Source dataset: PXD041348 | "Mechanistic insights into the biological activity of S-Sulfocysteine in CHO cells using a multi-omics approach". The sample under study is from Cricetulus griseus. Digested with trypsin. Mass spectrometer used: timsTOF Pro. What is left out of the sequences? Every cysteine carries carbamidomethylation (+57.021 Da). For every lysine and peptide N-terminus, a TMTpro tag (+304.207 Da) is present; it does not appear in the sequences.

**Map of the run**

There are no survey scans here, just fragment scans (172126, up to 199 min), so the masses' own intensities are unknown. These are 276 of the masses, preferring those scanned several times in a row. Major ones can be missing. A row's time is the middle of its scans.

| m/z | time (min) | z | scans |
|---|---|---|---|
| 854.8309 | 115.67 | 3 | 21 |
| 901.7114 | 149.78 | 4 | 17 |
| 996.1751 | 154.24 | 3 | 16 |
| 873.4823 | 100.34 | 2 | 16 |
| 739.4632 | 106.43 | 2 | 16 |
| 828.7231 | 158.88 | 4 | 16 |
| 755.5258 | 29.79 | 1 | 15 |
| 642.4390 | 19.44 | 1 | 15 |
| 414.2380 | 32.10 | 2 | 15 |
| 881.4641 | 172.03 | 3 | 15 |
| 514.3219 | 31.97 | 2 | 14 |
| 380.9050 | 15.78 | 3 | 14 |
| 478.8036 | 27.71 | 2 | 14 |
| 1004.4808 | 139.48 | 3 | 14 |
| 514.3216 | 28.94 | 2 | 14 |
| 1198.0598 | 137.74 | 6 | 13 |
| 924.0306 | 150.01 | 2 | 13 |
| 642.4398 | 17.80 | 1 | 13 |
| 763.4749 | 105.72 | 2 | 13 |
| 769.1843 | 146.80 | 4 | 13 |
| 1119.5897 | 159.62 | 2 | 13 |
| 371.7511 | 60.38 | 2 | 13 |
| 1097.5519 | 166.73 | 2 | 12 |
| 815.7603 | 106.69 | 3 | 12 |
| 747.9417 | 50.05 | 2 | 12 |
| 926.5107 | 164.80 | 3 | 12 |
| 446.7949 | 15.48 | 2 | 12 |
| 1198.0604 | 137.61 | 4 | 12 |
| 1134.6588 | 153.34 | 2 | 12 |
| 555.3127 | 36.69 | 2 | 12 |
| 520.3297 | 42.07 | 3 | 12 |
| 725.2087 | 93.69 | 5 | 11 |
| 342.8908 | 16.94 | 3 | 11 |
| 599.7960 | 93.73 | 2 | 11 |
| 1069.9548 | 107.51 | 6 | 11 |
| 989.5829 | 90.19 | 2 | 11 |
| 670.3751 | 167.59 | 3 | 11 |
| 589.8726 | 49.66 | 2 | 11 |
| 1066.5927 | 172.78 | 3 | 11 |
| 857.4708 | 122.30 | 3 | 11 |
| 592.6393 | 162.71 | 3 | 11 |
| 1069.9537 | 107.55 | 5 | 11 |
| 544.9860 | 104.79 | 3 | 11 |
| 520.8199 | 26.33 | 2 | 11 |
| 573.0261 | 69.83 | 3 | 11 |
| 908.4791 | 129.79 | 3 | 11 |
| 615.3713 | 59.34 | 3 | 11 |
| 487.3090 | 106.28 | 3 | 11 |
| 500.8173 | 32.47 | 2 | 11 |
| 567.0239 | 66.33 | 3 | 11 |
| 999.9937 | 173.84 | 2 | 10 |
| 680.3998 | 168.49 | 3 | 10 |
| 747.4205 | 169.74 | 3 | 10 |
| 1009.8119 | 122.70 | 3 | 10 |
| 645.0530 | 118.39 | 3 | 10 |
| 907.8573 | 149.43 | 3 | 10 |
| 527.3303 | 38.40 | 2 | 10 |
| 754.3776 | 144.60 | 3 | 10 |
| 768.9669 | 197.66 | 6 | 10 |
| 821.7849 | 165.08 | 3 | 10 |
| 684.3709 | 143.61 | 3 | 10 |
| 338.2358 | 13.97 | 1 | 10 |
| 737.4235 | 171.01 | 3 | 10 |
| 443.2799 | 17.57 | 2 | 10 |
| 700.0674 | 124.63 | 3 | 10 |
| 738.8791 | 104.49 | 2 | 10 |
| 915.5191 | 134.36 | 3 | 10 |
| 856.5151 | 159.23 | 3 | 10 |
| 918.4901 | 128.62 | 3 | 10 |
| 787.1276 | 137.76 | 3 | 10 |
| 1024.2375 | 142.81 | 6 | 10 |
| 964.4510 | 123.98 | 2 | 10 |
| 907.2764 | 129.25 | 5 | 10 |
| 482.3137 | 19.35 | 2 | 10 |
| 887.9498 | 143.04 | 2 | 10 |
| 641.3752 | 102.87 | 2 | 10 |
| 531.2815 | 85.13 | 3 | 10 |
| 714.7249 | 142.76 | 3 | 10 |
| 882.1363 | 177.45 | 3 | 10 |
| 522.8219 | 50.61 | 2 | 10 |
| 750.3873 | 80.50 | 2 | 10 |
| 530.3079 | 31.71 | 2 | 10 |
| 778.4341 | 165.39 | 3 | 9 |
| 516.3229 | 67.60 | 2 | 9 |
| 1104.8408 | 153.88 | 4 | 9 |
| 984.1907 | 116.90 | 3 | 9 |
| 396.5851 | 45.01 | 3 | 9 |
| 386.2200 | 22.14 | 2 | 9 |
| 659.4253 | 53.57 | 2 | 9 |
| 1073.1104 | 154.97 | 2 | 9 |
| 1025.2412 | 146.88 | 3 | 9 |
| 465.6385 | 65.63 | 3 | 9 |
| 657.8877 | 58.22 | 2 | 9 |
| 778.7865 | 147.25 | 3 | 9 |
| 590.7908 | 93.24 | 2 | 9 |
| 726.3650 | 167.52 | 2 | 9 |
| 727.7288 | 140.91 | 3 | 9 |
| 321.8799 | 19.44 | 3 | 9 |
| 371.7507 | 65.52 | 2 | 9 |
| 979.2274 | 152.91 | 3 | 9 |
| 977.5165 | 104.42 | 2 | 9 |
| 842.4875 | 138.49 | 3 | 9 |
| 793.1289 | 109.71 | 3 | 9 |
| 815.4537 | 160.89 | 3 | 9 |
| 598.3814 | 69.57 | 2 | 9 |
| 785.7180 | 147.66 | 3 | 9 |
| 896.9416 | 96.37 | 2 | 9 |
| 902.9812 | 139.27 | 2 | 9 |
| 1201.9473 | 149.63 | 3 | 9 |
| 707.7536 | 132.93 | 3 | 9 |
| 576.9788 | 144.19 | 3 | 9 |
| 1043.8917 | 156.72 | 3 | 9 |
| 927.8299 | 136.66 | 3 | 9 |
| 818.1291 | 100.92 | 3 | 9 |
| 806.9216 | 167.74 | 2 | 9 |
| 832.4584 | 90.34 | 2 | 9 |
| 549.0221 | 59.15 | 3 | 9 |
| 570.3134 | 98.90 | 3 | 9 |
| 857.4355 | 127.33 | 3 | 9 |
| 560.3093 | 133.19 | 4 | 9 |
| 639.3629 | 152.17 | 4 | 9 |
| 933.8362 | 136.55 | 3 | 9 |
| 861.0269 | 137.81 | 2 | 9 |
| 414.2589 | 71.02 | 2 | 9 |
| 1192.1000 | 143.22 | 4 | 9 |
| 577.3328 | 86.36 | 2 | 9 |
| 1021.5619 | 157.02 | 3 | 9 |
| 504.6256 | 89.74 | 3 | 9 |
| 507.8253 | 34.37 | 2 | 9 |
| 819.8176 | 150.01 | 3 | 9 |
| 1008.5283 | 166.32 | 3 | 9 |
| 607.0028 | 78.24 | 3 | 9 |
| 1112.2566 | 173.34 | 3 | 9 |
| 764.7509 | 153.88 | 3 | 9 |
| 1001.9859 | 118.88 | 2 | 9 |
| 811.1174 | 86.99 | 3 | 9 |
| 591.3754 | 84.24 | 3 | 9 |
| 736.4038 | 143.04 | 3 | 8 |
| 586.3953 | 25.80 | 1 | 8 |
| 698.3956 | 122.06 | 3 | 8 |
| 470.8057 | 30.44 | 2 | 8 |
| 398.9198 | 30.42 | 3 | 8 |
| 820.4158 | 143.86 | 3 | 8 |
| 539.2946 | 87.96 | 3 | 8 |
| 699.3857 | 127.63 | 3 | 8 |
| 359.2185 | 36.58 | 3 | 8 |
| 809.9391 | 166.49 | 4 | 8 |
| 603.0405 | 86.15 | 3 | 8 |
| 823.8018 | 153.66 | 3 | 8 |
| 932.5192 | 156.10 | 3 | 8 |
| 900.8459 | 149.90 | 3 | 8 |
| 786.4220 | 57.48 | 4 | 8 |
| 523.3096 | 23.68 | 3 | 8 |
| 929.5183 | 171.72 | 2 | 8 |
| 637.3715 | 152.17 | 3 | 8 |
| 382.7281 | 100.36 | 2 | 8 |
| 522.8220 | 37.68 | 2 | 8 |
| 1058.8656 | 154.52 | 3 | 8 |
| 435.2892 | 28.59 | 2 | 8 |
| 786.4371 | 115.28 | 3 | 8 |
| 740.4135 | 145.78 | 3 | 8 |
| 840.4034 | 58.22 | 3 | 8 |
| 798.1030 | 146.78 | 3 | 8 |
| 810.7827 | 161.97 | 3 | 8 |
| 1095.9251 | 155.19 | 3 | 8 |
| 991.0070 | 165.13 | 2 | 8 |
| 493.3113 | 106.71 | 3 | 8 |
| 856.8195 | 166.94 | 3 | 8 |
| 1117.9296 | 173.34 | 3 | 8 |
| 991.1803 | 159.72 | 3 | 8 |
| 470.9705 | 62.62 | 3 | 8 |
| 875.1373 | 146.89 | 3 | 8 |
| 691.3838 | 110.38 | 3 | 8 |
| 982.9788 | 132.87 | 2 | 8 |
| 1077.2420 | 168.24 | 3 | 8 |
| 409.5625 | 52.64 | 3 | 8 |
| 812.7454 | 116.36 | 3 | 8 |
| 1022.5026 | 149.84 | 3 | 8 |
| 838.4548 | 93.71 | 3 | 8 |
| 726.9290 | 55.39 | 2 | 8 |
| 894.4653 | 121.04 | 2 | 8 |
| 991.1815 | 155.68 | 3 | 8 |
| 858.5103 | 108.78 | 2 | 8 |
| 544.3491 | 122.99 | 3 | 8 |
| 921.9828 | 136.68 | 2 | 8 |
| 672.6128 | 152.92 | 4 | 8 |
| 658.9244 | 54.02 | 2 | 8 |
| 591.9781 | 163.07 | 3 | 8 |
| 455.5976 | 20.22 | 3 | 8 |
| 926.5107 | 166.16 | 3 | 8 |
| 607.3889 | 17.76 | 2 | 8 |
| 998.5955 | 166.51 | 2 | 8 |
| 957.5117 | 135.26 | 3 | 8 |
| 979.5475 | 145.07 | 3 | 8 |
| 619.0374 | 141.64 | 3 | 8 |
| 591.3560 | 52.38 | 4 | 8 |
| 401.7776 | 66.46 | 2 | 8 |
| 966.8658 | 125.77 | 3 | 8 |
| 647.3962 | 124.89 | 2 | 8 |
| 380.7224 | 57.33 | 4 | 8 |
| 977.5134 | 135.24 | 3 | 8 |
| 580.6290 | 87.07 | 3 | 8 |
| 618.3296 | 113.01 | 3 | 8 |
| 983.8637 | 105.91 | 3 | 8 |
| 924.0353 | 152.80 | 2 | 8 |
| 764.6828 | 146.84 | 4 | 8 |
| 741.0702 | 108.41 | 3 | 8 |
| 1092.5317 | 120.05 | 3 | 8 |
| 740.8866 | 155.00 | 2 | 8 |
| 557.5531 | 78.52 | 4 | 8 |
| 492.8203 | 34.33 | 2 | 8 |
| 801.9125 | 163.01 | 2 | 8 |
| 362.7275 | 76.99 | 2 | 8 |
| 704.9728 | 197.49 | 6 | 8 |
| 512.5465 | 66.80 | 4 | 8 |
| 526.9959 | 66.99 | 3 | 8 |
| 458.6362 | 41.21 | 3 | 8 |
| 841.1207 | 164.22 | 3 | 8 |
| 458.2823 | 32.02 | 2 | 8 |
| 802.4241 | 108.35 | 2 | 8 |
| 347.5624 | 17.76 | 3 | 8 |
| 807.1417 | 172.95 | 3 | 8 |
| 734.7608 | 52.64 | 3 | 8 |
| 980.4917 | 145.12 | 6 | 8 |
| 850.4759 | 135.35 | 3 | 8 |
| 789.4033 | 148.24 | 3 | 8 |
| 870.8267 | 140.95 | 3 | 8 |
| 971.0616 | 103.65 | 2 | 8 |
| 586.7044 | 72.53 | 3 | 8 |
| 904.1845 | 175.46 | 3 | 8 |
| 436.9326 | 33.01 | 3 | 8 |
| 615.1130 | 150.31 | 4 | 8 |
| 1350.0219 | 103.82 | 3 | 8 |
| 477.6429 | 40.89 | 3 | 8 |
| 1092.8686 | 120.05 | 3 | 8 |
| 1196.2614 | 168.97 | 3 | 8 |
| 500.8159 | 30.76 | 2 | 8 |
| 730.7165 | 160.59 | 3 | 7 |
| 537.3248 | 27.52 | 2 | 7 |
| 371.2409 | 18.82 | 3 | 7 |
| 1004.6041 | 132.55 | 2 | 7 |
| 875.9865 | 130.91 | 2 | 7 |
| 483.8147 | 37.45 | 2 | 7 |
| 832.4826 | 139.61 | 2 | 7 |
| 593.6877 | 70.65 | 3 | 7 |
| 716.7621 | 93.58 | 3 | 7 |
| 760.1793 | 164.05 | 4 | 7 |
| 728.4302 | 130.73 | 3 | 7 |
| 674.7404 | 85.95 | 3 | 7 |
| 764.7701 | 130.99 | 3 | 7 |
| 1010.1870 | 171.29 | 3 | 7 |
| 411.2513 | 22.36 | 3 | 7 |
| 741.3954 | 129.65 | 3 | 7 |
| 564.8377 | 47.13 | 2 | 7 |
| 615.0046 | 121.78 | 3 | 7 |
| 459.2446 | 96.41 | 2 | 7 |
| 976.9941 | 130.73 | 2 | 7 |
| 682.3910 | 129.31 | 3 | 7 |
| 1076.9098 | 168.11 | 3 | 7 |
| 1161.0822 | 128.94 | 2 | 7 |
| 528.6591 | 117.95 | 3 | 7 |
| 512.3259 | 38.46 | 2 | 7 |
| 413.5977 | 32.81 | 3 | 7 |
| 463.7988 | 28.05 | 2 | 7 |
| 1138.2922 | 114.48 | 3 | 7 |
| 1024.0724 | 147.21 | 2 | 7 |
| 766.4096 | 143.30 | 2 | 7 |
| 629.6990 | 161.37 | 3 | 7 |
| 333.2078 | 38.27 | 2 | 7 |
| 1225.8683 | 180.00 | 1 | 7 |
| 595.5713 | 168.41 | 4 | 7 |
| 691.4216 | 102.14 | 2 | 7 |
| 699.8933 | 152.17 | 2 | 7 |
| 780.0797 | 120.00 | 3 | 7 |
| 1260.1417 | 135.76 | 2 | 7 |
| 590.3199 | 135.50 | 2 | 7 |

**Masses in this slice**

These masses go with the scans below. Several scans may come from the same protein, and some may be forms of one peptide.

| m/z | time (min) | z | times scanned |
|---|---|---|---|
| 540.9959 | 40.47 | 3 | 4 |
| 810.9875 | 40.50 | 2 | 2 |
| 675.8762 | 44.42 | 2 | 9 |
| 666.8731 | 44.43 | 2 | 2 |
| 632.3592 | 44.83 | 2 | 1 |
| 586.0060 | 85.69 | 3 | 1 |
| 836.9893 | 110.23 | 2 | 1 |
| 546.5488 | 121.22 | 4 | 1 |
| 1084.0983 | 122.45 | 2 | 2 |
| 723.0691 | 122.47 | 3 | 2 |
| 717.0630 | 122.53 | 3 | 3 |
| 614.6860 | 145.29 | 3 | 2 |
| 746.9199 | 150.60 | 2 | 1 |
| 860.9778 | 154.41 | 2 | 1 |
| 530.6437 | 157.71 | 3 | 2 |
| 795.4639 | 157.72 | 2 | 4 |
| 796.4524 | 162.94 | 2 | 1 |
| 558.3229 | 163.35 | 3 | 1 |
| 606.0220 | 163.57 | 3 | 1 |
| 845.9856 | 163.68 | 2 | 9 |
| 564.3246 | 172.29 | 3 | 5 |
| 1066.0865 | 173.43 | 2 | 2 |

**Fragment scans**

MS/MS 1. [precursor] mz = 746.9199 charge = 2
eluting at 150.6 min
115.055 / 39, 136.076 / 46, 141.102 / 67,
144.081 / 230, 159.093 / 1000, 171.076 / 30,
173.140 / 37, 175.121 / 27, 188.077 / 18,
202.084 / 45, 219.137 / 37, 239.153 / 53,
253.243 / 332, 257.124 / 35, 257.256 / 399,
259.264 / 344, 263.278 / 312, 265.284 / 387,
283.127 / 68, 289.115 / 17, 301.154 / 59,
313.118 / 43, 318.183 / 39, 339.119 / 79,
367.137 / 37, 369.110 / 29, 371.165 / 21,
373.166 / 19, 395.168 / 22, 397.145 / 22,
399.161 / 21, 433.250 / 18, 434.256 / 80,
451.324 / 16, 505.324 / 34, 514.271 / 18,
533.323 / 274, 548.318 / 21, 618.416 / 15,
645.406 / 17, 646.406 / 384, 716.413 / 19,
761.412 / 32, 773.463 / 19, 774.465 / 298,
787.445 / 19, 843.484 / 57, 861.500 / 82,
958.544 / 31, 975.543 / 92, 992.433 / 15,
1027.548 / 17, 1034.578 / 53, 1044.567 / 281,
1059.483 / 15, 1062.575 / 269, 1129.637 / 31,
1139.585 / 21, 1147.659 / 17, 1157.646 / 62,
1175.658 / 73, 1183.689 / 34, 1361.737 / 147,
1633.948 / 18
Peak labels:
m/z 318.183: y2 +WL
m/z 434.256: b1 +E
m/z 533.323: b2 +V
m/z 646.406: b3 +I
m/z 774.465: b4 +Q
m/z 861.500: b5 +S
m/z 975.543: b6 +N
m/z 1062.575: b7 +S
m/z 1175.658: b8 +L
m/z 1361.737: b9 +W
m/z 843.484: b5-H2O
m/z 1044.567: b7-H2O
m/z 1157.646: b8-H2O
m/z 618.416: a3
m/z 1034.578: a7
m/z 1147.659: a8
m/z 202.084: internal-SN
m/z 289.115: internal-SNS
m/z 159.093: imm W
Sequences that fit:
- EVIQSNSLWL - 0.99

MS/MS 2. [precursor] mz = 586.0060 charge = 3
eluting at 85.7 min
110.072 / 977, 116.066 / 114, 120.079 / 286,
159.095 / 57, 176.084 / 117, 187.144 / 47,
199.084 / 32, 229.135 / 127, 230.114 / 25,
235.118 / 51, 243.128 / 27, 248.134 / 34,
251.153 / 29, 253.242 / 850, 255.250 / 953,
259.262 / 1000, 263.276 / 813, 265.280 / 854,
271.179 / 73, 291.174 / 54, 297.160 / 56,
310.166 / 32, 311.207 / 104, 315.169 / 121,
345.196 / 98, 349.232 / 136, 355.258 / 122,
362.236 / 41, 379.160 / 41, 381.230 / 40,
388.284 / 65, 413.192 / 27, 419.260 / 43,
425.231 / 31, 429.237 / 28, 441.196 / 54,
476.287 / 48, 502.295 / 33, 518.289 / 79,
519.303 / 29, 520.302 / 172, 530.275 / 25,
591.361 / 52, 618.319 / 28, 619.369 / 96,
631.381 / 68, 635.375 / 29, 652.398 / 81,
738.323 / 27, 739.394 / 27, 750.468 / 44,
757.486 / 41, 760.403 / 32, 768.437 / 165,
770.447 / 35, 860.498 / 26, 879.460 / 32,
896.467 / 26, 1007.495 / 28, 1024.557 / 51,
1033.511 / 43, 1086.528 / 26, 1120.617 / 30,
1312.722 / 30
Peak labels:
m/z 518.289: y4
m/z 631.381: y5 +L
m/z 768.437: y6 +H
m/z 1024.557: y8 +QQ
m/z 419.260: b1 +N
m/z 520.302: b2 +T
m/z 619.369: b3 +V
m/z 271.179: y2-NH3
m/z 879.460: y7-NH3
m/z 1120.617: y9-NH3
m/z 502.295: b2-H2O
m/z 110.072: imm H
Sequences that fit:
- NTVLQQHLETLR - 0.99

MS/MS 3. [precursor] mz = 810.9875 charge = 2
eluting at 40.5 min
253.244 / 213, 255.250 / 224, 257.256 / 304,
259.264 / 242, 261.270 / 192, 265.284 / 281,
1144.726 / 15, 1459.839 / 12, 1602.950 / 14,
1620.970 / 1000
Peak labels:
m/z 1144.726: y5
m/z 1620.970: prec
Sequences that fit:
- GDSSSKK - 0.60

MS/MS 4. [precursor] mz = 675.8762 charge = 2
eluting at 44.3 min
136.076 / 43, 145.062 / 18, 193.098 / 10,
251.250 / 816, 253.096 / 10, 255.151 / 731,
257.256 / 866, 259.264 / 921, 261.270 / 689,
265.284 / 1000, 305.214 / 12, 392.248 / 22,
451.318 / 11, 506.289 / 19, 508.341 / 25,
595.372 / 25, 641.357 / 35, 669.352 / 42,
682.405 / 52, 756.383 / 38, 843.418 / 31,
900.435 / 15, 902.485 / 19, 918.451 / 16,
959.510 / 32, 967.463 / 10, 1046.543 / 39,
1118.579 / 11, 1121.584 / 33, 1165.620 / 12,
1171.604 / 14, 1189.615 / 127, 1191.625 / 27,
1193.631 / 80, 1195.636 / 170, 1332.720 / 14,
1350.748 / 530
Peak labels:
m/z 451.318: y1 +K
m/z 508.341: y2 +G
m/z 595.372: y3 +S
m/z 682.405: y4 +S
m/z 902.485: y6 +GY
m/z 959.510: y7 +G
m/z 392.248: b1 +S
m/z 506.289: b3 +GG
m/z 669.352: b4 +Y
m/z 756.383: b5 +S
m/z 843.418: b6 +S
m/z 900.435: b7 +G
m/z 641.357: a4
m/z 1350.748: prec
m/z 136.076: imm Y
m/z 305.214: tag ion
Sequences that fit:
- SGGYSSGK - 0.90

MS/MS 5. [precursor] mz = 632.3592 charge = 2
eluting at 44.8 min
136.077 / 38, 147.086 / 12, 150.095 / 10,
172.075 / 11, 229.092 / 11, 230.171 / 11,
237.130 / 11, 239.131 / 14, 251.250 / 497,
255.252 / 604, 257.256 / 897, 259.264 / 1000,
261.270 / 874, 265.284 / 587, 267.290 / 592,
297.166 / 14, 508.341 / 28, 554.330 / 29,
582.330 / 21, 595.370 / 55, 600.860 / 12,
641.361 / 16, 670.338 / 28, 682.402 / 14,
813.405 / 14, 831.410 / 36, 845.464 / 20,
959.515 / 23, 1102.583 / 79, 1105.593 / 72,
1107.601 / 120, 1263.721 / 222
Compared with scan 4, this peptide measures about 87.03 Da lighter. Shared peaks include that scan's y2, y3 and y4. Moved by the same mass: that scan's b7 to 813.405 (b6 here).
Peak labels:
m/z 508.341: y2 +GK
m/z 595.370: y3 +S
m/z 682.402: y4 +S
m/z 845.464: y5 +Y
m/z 813.405: b6
m/z 554.330: a3
m/z 1263.721: prec
m/z 136.077: imm Y
Sequences that fit:
- GGYSSGK - 0.90

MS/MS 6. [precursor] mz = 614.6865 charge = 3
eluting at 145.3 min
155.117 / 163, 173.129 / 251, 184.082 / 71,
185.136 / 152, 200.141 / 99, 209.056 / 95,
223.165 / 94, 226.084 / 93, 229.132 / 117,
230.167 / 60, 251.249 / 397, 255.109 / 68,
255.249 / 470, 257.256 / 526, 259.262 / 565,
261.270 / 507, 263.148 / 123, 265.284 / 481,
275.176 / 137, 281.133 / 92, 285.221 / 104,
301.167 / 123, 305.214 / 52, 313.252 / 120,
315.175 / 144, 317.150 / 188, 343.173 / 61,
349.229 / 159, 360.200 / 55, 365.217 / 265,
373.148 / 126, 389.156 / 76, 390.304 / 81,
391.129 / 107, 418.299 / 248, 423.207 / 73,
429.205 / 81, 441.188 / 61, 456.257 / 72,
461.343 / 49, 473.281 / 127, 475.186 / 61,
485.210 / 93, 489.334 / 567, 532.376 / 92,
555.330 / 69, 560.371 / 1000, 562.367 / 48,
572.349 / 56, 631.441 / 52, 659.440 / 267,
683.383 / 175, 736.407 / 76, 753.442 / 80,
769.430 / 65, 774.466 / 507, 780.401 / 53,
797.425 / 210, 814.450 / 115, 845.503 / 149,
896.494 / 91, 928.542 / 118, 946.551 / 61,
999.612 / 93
Peak labels: no assignments
Sequences that fit: not identified

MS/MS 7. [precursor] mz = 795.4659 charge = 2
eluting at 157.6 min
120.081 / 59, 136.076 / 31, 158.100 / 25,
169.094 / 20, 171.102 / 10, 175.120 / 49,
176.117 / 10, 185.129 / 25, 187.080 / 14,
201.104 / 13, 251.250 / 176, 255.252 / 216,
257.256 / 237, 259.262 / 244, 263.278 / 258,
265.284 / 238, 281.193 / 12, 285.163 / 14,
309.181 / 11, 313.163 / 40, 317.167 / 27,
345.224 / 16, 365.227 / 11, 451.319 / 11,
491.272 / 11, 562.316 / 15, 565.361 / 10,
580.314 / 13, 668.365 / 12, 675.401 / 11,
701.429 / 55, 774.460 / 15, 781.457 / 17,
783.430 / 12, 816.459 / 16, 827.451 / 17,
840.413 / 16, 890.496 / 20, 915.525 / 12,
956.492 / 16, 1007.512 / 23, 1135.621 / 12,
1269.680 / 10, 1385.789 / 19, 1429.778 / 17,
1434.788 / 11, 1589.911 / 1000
Peak labels:
m/z 175.120: y1 +R
m/z 701.429: y7
m/z 816.459: y8 +D
m/z 915.525: y9 +V
m/z 491.272: b2 +GE
m/z 562.316: b3 +A
m/z 675.401: b4 +I
m/z 774.460: b5 +V
m/z 1589.911: prec
Sequences that fit:
- GEAIVDAALSALR - 0.80

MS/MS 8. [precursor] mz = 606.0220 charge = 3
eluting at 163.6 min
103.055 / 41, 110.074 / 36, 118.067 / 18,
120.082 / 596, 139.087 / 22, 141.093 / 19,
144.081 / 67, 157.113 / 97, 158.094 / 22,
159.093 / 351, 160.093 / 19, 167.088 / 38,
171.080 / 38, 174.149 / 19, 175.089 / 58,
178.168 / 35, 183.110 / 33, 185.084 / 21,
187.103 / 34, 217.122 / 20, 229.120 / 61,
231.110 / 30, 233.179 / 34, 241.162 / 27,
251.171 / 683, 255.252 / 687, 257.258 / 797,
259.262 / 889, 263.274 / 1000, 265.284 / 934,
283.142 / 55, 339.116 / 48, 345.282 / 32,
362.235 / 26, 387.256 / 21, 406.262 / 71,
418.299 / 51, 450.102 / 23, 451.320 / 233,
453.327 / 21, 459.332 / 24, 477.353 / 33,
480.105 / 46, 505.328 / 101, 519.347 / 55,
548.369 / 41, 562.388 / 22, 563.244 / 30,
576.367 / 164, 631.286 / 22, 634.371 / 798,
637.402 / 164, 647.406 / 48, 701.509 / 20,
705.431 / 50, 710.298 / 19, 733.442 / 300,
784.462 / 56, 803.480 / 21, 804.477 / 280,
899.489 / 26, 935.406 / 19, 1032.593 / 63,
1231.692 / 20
Peak labels:
m/z 451.320: y1 +K
m/z 637.402: y2 +W
m/z 784.462: y3 +F
m/z 899.489: y4 +D
m/z 418.299: b1 +I
m/z 519.347: b2 +T
m/z 634.371: b3 +D
m/z 733.442: b4 +V
m/z 804.477: b5 +A
m/z 1032.593: b7 +LD
m/z 120.082: imm F
m/z 159.093: imm W
Sequences that fit:
- ITDVALDFWK - 0.99

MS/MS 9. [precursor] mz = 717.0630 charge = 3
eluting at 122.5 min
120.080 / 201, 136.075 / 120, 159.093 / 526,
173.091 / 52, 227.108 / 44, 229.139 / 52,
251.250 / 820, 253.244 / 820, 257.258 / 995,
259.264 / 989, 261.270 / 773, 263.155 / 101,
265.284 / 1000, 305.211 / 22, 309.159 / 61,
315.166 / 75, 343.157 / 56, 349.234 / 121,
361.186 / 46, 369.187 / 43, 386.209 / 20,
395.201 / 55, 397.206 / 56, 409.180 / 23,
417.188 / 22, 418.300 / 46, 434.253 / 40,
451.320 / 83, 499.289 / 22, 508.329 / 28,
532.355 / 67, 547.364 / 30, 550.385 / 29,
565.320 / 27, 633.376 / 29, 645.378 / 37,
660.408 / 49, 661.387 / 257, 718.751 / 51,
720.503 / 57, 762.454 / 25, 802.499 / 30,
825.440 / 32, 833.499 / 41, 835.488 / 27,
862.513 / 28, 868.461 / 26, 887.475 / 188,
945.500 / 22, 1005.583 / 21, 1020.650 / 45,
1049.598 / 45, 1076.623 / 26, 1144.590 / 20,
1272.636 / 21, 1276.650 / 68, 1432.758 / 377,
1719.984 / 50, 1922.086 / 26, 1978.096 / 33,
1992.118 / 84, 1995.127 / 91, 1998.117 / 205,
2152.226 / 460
Peak labels:
m/z 451.320: y1 +K
m/z 550.385: y2 +V
m/z 833.499: y5 +AT(-18.01)E
m/z 1005.583: y7 +TA
m/z 1076.623: y8 +A
m/z 661.387: b3 +NLE
m/z 887.475: b5 +PE
m/z 1144.590: b7 +WA
m/z 159.093: imm W
m/z 305.211: tag ion
Sequences that fit:
- NLEPEWATAAT(-18.01)EVK - 0.25
- NLEPEWATAATE(-18.01)VK - 0.10

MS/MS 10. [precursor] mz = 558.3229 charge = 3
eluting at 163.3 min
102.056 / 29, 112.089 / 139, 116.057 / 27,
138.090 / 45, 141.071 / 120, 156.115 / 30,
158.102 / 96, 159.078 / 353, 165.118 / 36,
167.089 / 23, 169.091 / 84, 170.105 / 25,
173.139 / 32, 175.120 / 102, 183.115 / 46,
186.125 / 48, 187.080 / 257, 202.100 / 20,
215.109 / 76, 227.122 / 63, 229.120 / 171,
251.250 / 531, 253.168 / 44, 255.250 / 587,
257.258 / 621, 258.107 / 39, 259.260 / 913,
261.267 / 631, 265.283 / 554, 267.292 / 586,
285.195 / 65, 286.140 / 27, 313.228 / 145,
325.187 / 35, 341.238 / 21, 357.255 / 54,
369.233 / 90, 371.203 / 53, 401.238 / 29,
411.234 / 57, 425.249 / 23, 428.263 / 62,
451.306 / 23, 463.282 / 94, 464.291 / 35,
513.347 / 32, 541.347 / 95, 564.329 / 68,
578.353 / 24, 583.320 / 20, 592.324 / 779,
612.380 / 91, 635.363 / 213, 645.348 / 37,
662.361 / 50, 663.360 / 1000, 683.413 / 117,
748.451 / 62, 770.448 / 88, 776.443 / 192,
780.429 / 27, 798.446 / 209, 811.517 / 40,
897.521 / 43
Peak labels:
m/z 175.120: y1 +R
m/z 428.263: y4 +S(-18.01)AL
m/z 541.347: y5 +L
m/z 612.380: y6 +A
m/z 683.413: y7 +A
m/z 798.446: y8 +D
m/z 897.521: y9 +V
m/z 463.282: b2 +TG
m/z 592.324: b3 +E
m/z 663.360: b4 +A
m/z 776.443: b5 +I
m/z 411.234: y4-NH3
m/z 780.429: y8-H2O
m/z 645.348: b4-H2O
m/z 564.329: a3
m/z 635.363: a4
m/z 748.451: a5
m/z 258.107: internal-GEA
m/z 286.140: internal-VDA
m/z 325.187: internal-AALS(-18.01)
m/z 102.056: imm E
Sequences that fit:
- TGEAIVDAALS(-18.01)ALR - 0.80

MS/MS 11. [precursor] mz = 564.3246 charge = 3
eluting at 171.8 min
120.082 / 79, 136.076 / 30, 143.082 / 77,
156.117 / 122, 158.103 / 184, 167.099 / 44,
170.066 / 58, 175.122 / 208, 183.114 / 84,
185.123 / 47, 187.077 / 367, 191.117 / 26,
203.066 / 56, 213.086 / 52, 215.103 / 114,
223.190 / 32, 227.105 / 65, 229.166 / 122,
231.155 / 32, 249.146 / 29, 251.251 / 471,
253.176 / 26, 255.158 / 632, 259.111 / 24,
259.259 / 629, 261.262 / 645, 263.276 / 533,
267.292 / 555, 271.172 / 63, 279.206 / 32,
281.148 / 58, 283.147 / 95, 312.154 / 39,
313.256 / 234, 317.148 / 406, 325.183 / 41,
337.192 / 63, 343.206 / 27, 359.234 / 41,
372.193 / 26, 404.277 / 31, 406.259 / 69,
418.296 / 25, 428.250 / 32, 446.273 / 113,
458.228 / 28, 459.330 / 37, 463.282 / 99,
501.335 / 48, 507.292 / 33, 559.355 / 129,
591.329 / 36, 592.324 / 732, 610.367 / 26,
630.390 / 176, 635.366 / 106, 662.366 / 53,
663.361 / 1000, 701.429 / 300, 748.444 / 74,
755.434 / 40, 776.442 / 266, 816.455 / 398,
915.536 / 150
Peak labels:
m/z 359.234: y3 +ALR
m/z 446.273: y4 +S
m/z 559.355: y5 +L
m/z 630.390: y6 +A
m/z 701.429: y7 +A
m/z 816.455: y8 +D
m/z 406.259: b1 +T
m/z 463.282: b2 +G
m/z 592.324: b3 +E
m/z 663.361: b4 +A
m/z 776.442: b5 +I
m/z 271.172: y2-NH3
m/z 635.366: a4
Sequences that fit:
- TGEAIVDAALSALR - 0.99

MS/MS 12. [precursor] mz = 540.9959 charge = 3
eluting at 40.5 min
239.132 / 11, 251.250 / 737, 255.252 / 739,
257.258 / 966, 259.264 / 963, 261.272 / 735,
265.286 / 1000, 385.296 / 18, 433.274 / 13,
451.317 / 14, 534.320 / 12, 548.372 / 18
Peak labels:
m/z 451.317: y1 +K
Sequences that fit:
- GDSSSKK - 0.60

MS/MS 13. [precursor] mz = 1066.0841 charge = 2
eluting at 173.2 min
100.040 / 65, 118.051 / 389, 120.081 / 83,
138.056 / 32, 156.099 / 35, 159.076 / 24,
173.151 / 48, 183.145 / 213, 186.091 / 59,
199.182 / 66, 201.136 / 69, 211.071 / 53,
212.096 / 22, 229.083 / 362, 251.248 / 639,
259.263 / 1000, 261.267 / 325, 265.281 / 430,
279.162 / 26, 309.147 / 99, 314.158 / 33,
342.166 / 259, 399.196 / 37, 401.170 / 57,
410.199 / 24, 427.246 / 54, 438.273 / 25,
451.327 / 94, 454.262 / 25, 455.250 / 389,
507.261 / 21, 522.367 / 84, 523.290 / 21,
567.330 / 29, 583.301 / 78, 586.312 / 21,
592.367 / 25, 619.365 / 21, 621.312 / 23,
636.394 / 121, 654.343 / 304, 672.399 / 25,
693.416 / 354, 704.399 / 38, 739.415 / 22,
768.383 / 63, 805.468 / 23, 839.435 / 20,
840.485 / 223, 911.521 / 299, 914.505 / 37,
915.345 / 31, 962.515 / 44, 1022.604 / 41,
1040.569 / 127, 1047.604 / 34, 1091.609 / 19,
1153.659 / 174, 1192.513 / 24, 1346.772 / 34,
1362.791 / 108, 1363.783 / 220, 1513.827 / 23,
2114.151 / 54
Peak labels: no assignments
Sequences that fit: no peptide assigned

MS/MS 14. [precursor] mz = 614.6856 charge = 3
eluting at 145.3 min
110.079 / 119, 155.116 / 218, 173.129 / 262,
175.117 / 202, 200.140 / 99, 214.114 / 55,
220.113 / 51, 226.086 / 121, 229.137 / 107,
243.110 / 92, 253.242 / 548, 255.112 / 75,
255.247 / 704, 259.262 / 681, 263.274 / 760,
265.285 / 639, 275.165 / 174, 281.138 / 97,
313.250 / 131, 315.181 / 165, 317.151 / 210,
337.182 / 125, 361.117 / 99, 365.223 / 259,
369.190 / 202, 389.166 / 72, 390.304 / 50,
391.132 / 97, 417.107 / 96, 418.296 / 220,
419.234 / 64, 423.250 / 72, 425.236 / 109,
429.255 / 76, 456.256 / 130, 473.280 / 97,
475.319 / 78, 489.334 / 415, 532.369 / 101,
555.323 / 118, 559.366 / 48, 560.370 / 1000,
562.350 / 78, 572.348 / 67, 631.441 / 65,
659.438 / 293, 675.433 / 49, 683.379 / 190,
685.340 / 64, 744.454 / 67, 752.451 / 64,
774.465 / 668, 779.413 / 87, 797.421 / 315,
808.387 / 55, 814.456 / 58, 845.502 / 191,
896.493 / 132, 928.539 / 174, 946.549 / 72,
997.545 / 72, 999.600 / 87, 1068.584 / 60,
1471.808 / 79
Peak labels: no assignments
Sequences that fit: no peptide assigned

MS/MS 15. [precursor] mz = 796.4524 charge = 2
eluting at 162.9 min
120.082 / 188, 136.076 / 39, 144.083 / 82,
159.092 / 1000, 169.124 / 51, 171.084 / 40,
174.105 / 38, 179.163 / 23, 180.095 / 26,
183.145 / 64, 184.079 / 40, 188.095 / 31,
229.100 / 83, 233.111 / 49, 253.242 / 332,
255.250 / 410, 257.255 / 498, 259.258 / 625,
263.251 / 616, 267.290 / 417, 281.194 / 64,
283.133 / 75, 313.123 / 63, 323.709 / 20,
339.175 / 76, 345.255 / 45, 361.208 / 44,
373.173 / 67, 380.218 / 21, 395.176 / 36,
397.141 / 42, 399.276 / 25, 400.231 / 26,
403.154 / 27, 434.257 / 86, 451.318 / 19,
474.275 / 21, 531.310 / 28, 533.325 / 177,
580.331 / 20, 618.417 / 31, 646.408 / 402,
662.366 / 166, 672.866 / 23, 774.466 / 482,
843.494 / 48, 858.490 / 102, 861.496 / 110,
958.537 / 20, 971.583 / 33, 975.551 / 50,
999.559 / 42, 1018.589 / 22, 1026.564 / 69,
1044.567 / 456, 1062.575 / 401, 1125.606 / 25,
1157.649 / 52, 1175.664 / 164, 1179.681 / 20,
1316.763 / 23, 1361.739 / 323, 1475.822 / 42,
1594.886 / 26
Relative to scan 1, this peptide measures about 99.07 Da heavier. The peaks in common include scan 1's b2, b3, b4, b5, b6, b7, b8 and b9.
Peak labels:
m/z 434.257: b1 +E
m/z 533.325: b2 +V
m/z 646.408: b3 +I
m/z 774.466: b4 +Q
m/z 861.496: b5 +S
m/z 975.551: b6 +N
m/z 1062.575: b7 +S
m/z 1175.664: b8 +L
m/z 1361.739: b9 +W
m/z 843.494: b5-H2O
m/z 1044.567: b7-H2O
m/z 1157.649: b8-H2O
m/z 618.417: a3
m/z 159.092: imm W
Sequences that fit:
- EVIQSNSLWLV - 0.99

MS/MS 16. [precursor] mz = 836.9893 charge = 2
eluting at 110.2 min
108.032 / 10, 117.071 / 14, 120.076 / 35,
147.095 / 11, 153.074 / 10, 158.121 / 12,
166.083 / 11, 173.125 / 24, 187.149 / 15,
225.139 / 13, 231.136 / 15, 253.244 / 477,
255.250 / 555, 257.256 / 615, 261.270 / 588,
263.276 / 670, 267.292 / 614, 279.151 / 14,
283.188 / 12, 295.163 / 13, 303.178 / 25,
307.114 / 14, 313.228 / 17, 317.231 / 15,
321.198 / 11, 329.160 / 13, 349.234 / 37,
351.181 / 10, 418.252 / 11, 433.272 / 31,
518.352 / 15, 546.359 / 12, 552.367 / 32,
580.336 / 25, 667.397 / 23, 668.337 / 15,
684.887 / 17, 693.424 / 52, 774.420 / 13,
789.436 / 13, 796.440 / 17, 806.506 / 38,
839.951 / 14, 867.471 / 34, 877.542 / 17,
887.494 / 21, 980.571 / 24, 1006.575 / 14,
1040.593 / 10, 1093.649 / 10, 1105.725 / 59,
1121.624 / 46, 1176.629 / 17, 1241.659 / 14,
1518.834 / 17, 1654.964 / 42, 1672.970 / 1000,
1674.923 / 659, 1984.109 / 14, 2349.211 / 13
Peak labels: no assignments
Sequences that fit: unassigned

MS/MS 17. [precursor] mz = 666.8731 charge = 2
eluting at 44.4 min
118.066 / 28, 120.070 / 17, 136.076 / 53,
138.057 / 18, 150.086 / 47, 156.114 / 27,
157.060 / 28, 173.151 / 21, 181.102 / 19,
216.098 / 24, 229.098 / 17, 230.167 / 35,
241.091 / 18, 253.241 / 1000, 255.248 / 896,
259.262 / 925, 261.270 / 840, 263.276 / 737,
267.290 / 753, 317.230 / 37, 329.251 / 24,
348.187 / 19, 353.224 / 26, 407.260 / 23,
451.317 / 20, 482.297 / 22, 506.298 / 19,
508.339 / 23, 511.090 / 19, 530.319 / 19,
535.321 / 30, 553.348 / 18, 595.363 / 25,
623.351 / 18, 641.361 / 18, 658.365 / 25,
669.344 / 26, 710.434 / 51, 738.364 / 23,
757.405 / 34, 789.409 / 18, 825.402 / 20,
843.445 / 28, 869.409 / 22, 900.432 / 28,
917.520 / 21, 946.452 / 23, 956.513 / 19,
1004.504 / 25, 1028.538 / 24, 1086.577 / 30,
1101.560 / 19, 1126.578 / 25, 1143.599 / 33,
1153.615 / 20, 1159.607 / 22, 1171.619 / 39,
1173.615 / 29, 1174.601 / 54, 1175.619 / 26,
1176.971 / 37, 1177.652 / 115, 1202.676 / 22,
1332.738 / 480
Peak labels:
m/z 451.317: y1 +K
m/z 508.339: y2 +G
m/z 595.363: y3 +S
m/z 506.298: b3 +SGG
m/z 669.344: b4 +Y
m/z 738.364: b5 +S(-18.01)
m/z 825.402: b6 +S
m/z 658.365: prec-NH3^2
m/z 1332.738: prec
m/z 136.076: imm Y
Sequences that fit:
- SGGYS(-18.01)SGK - 0.35

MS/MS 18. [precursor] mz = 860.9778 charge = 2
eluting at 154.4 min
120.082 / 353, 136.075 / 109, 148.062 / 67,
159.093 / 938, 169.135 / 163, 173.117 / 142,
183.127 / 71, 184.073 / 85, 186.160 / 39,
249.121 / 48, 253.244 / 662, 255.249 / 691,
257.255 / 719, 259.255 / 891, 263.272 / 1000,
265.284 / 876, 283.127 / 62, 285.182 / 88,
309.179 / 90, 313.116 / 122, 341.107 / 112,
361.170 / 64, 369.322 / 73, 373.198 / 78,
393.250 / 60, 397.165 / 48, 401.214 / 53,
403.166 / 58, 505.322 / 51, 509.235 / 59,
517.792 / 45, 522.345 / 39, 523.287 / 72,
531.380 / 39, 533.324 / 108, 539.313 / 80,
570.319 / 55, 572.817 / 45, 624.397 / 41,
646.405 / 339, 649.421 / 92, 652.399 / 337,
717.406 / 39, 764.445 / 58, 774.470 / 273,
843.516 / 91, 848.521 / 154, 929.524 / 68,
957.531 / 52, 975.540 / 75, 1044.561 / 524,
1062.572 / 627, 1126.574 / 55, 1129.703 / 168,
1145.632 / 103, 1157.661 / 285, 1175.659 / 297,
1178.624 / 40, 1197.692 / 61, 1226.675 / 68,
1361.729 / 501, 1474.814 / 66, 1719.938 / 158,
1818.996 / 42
Against scan 15, the neutral mass is about 129.05 Da heavier. Shared peaks include that scan's b2, b3, b4, b6, b7, b8 and b9.
Peak labels:
m/z 148.062: y1 +E
m/z 533.324: b2 +EV
m/z 646.405: b3 +I
m/z 774.470: b4 +Q
m/z 975.540: b6 +SN
m/z 1062.572: b7 +S
m/z 1175.659: b8 +L
m/z 1361.729: b9 +W
m/z 1474.814: b10 +L
m/z 957.531: b6-H2O
m/z 1044.561: b7-H2O
m/z 1157.661: b8-H2O
m/z 505.322: a2
m/z 159.093: imm W
Sequences that fit:
- EVIQSNSLWLVE - 0.99

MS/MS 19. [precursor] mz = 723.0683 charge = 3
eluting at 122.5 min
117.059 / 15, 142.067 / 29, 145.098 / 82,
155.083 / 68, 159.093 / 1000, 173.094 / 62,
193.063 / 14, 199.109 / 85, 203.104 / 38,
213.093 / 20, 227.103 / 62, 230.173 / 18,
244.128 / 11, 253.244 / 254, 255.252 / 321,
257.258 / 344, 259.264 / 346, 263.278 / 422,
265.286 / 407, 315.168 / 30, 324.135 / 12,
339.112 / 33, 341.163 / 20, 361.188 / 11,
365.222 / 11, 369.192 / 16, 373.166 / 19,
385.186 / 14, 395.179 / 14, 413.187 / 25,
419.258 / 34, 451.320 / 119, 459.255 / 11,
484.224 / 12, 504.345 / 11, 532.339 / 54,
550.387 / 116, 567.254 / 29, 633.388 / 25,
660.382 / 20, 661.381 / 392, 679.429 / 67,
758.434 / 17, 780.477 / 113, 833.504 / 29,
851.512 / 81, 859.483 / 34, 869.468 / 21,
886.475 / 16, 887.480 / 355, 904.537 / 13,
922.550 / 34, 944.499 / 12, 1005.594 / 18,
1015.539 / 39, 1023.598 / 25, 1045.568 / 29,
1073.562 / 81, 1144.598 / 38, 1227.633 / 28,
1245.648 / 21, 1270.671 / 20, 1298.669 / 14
Peak labels:
m/z 451.320: y1 +K
m/z 550.387: y2 +V
m/z 679.429: y3 +E
m/z 780.477: y4 +T
m/z 851.512: y5 +A
m/z 922.550: y6 +A
m/z 1023.598: y7 +T
m/z 419.258: b1 +N
m/z 532.339: b2 +L
m/z 661.381: b3 +E
m/z 758.434: b4 +P
m/z 887.480: b5 +E
m/z 1073.562: b6 +W
m/z 1144.598: b7 +A
m/z 1245.648: b8 +T
m/z 833.504: y5-H2O
m/z 904.537: y6-H2O
m/z 1005.594: y7-H2O
m/z 869.468: b5-H2O
m/z 1227.633: b8-H2O
m/z 1298.669: b9-H2O
m/z 504.345: a2
m/z 633.388: a3
m/z 859.483: a5
m/z 1045.568: a6
m/z 199.109: internal-EP-CO
m/z 227.103: internal-EP
m/z 244.128: internal-ATA
m/z 315.168: internal-ATAA
m/z 159.093: imm W
Sequences that fit:
- NLEPEWATAATEVK - 0.99

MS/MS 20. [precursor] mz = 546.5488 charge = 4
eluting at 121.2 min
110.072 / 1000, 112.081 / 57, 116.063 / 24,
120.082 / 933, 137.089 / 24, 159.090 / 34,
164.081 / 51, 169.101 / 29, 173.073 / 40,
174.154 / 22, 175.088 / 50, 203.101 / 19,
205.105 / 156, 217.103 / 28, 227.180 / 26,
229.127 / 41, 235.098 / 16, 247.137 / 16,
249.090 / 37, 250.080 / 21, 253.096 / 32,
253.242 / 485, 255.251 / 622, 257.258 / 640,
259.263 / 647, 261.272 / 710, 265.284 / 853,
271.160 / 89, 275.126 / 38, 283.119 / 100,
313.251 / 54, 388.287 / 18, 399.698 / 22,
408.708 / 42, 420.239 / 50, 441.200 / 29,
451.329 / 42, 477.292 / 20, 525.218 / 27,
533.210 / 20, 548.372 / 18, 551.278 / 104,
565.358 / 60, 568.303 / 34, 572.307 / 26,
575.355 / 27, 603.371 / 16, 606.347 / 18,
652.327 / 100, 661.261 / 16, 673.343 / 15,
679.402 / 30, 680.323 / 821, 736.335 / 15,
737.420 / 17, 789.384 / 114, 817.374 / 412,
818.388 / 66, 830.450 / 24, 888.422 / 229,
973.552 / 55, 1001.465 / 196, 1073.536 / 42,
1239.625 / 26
Peak labels:
m/z 565.358: y2 +NK
m/z 679.402: y3 +N
m/z 420.239: b1 +D
m/z 551.278: b2 +M
m/z 680.323: b3 +E
m/z 817.374: b4 +H
m/z 888.422: b5 +A
m/z 652.327: a3
m/z 789.384: a4
m/z 110.072: imm H
m/z 120.082: imm F
Sequences that fit:
- DMEHALAVSVFNNK - 0.98

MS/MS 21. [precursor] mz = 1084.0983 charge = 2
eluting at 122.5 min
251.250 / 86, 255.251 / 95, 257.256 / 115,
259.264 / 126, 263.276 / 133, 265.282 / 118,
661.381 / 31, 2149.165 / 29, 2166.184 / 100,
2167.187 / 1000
Peak labels:
m/z 661.381: b3 +NLE
m/z 2167.187: prec
Sequences that fit:
- NLEPEWATAATEVK - 0.60

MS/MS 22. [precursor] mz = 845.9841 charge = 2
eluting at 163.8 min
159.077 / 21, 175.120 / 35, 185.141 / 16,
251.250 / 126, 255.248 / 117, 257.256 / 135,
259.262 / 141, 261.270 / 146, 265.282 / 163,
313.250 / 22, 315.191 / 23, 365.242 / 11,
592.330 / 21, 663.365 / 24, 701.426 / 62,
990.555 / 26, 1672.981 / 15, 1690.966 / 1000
The same neutral mass as scan 11, at another charge, but 8 min earlier. Recurring here: scan 11's b3, b4 and y7.
Peak labels:
m/z 175.120: y1 +R
m/z 701.426: y7
m/z 592.330: b3 +TGE
m/z 663.365: b4 +A
m/z 990.555: b7 +IVD
m/z 1690.966: prec
Sequences that fit:
- TGEAIVDAALSALR - 0.90

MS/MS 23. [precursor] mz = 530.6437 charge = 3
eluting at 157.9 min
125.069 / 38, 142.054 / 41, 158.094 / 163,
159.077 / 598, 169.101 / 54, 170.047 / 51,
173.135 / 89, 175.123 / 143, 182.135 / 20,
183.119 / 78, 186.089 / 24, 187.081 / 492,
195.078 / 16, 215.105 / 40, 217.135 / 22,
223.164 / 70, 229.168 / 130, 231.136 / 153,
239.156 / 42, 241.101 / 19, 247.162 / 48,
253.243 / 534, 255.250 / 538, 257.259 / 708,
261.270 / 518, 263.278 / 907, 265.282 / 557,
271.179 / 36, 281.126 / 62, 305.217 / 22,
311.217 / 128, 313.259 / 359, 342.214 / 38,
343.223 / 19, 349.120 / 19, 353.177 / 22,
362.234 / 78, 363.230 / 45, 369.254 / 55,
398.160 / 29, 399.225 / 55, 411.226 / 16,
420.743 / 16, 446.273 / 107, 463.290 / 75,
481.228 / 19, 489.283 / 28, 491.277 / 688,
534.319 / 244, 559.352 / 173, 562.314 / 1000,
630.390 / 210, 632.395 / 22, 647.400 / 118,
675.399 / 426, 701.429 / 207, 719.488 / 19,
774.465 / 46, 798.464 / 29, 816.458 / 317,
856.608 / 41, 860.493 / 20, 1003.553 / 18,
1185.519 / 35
Against scan 11, this peptide measures about 101.04 Da lighter. Recurring here: scan 11's y4, y5, y6, y7 and y8. Shifted by that mass: scan 11's b2 to 362.234 (b1 here), b3 to 491.277 (b2 here), b4 to 562.314 (b3 here), b5 to 675.399 (b4 here).
Peak labels:
m/z 446.273: y4
m/z 559.352: y5 +L
m/z 630.390: y6 +A
m/z 701.429: y7 +A
m/z 816.458: y8 +D
m/z 362.234: b1 +G
m/z 491.277: b2 +E
m/z 562.314: b3 +A
m/z 675.399: b4 +I
m/z 774.465: b5 +V
m/z 158.094: y1-NH3
m/z 271.179: y2-NH3
m/z 342.214: y3-NH3
m/z 534.319: a3
m/z 647.400: a4
m/z 399.225: internal-AIVD
Sequences that fit:
- GEAIVDAALSALR - 0.99

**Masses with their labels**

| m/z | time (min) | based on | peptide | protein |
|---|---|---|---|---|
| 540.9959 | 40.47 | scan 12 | GDSSSKK (uncertain) | Pdia6, if the peptide is right |
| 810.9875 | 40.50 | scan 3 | GDSSSKK (uncertain) | Pdia6, if the peptide is right |
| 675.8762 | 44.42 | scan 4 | SGGYSSGK | Pdia6 |
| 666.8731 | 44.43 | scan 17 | SGGYS(-18.01)SGK (only a guess) | Pdia6, if the peptide is right |
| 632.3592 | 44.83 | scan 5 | GGYSSGK | Pdia6 |
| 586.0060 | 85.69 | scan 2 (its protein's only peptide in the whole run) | NTVLQQHLETLR | Hmg20a (rests on one peptide) |
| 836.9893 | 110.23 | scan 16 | unassigned | - |
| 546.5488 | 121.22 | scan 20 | DMEHALAVSVFNNK | Tor1a |
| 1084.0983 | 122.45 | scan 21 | NLEPEWATAATEVK (uncertain) | Pdia6, if the peptide is right |
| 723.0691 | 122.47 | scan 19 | NLEPEWATAATEVK | Pdia6 |
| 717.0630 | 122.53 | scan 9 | NLEPEWATAAT(-18.01)EVK (only a guess) | Pdia6, if the peptide is right |
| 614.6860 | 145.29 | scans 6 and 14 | unassigned | - |
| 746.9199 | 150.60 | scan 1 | EVIQSNSLWL | Pdia6 |
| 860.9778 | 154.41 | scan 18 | EVIQSNSLWLVE | Pdia6 |
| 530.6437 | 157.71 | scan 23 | GEAIVDAALSALR | Pdia6 |
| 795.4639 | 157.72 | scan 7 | GEAIVDAALSALR (uncertain) | Pdia6, if the peptide is right |
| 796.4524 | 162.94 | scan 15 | EVIQSNSLWLV | Pdia6 |
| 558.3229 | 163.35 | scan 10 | TGEAIVDAALS(-18.01)ALR (uncertain) | Pdia6, if the peptide is right |
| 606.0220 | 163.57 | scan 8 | ITDVALDFWK | Tor1a |
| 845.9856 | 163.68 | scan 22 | TGEAIVDAALSALR | Pdia6 |
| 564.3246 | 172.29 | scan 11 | TGEAIVDAALSALR | Pdia6 |
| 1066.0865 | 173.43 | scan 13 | unassigned | - |

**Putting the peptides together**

- Scans 1, 4, 5, 11, 15, 18, 19, 22 and 23: 8 peptides of Protein disulfide-isomerase A6 (Pdia6, A0A8C2MCQ6). These scans cover residues 43-54, 124-137, 148-155 and 200-213 of its 445 residues. Scans 3, 7, 9, 10, 12, 17 and 21 may belong here too.
- Scans 8 and 20: 2 peptides of Torsin (Tor1a, G3IGZ7). These scans cover residues 215-224 and 236-249 of its 333 residues.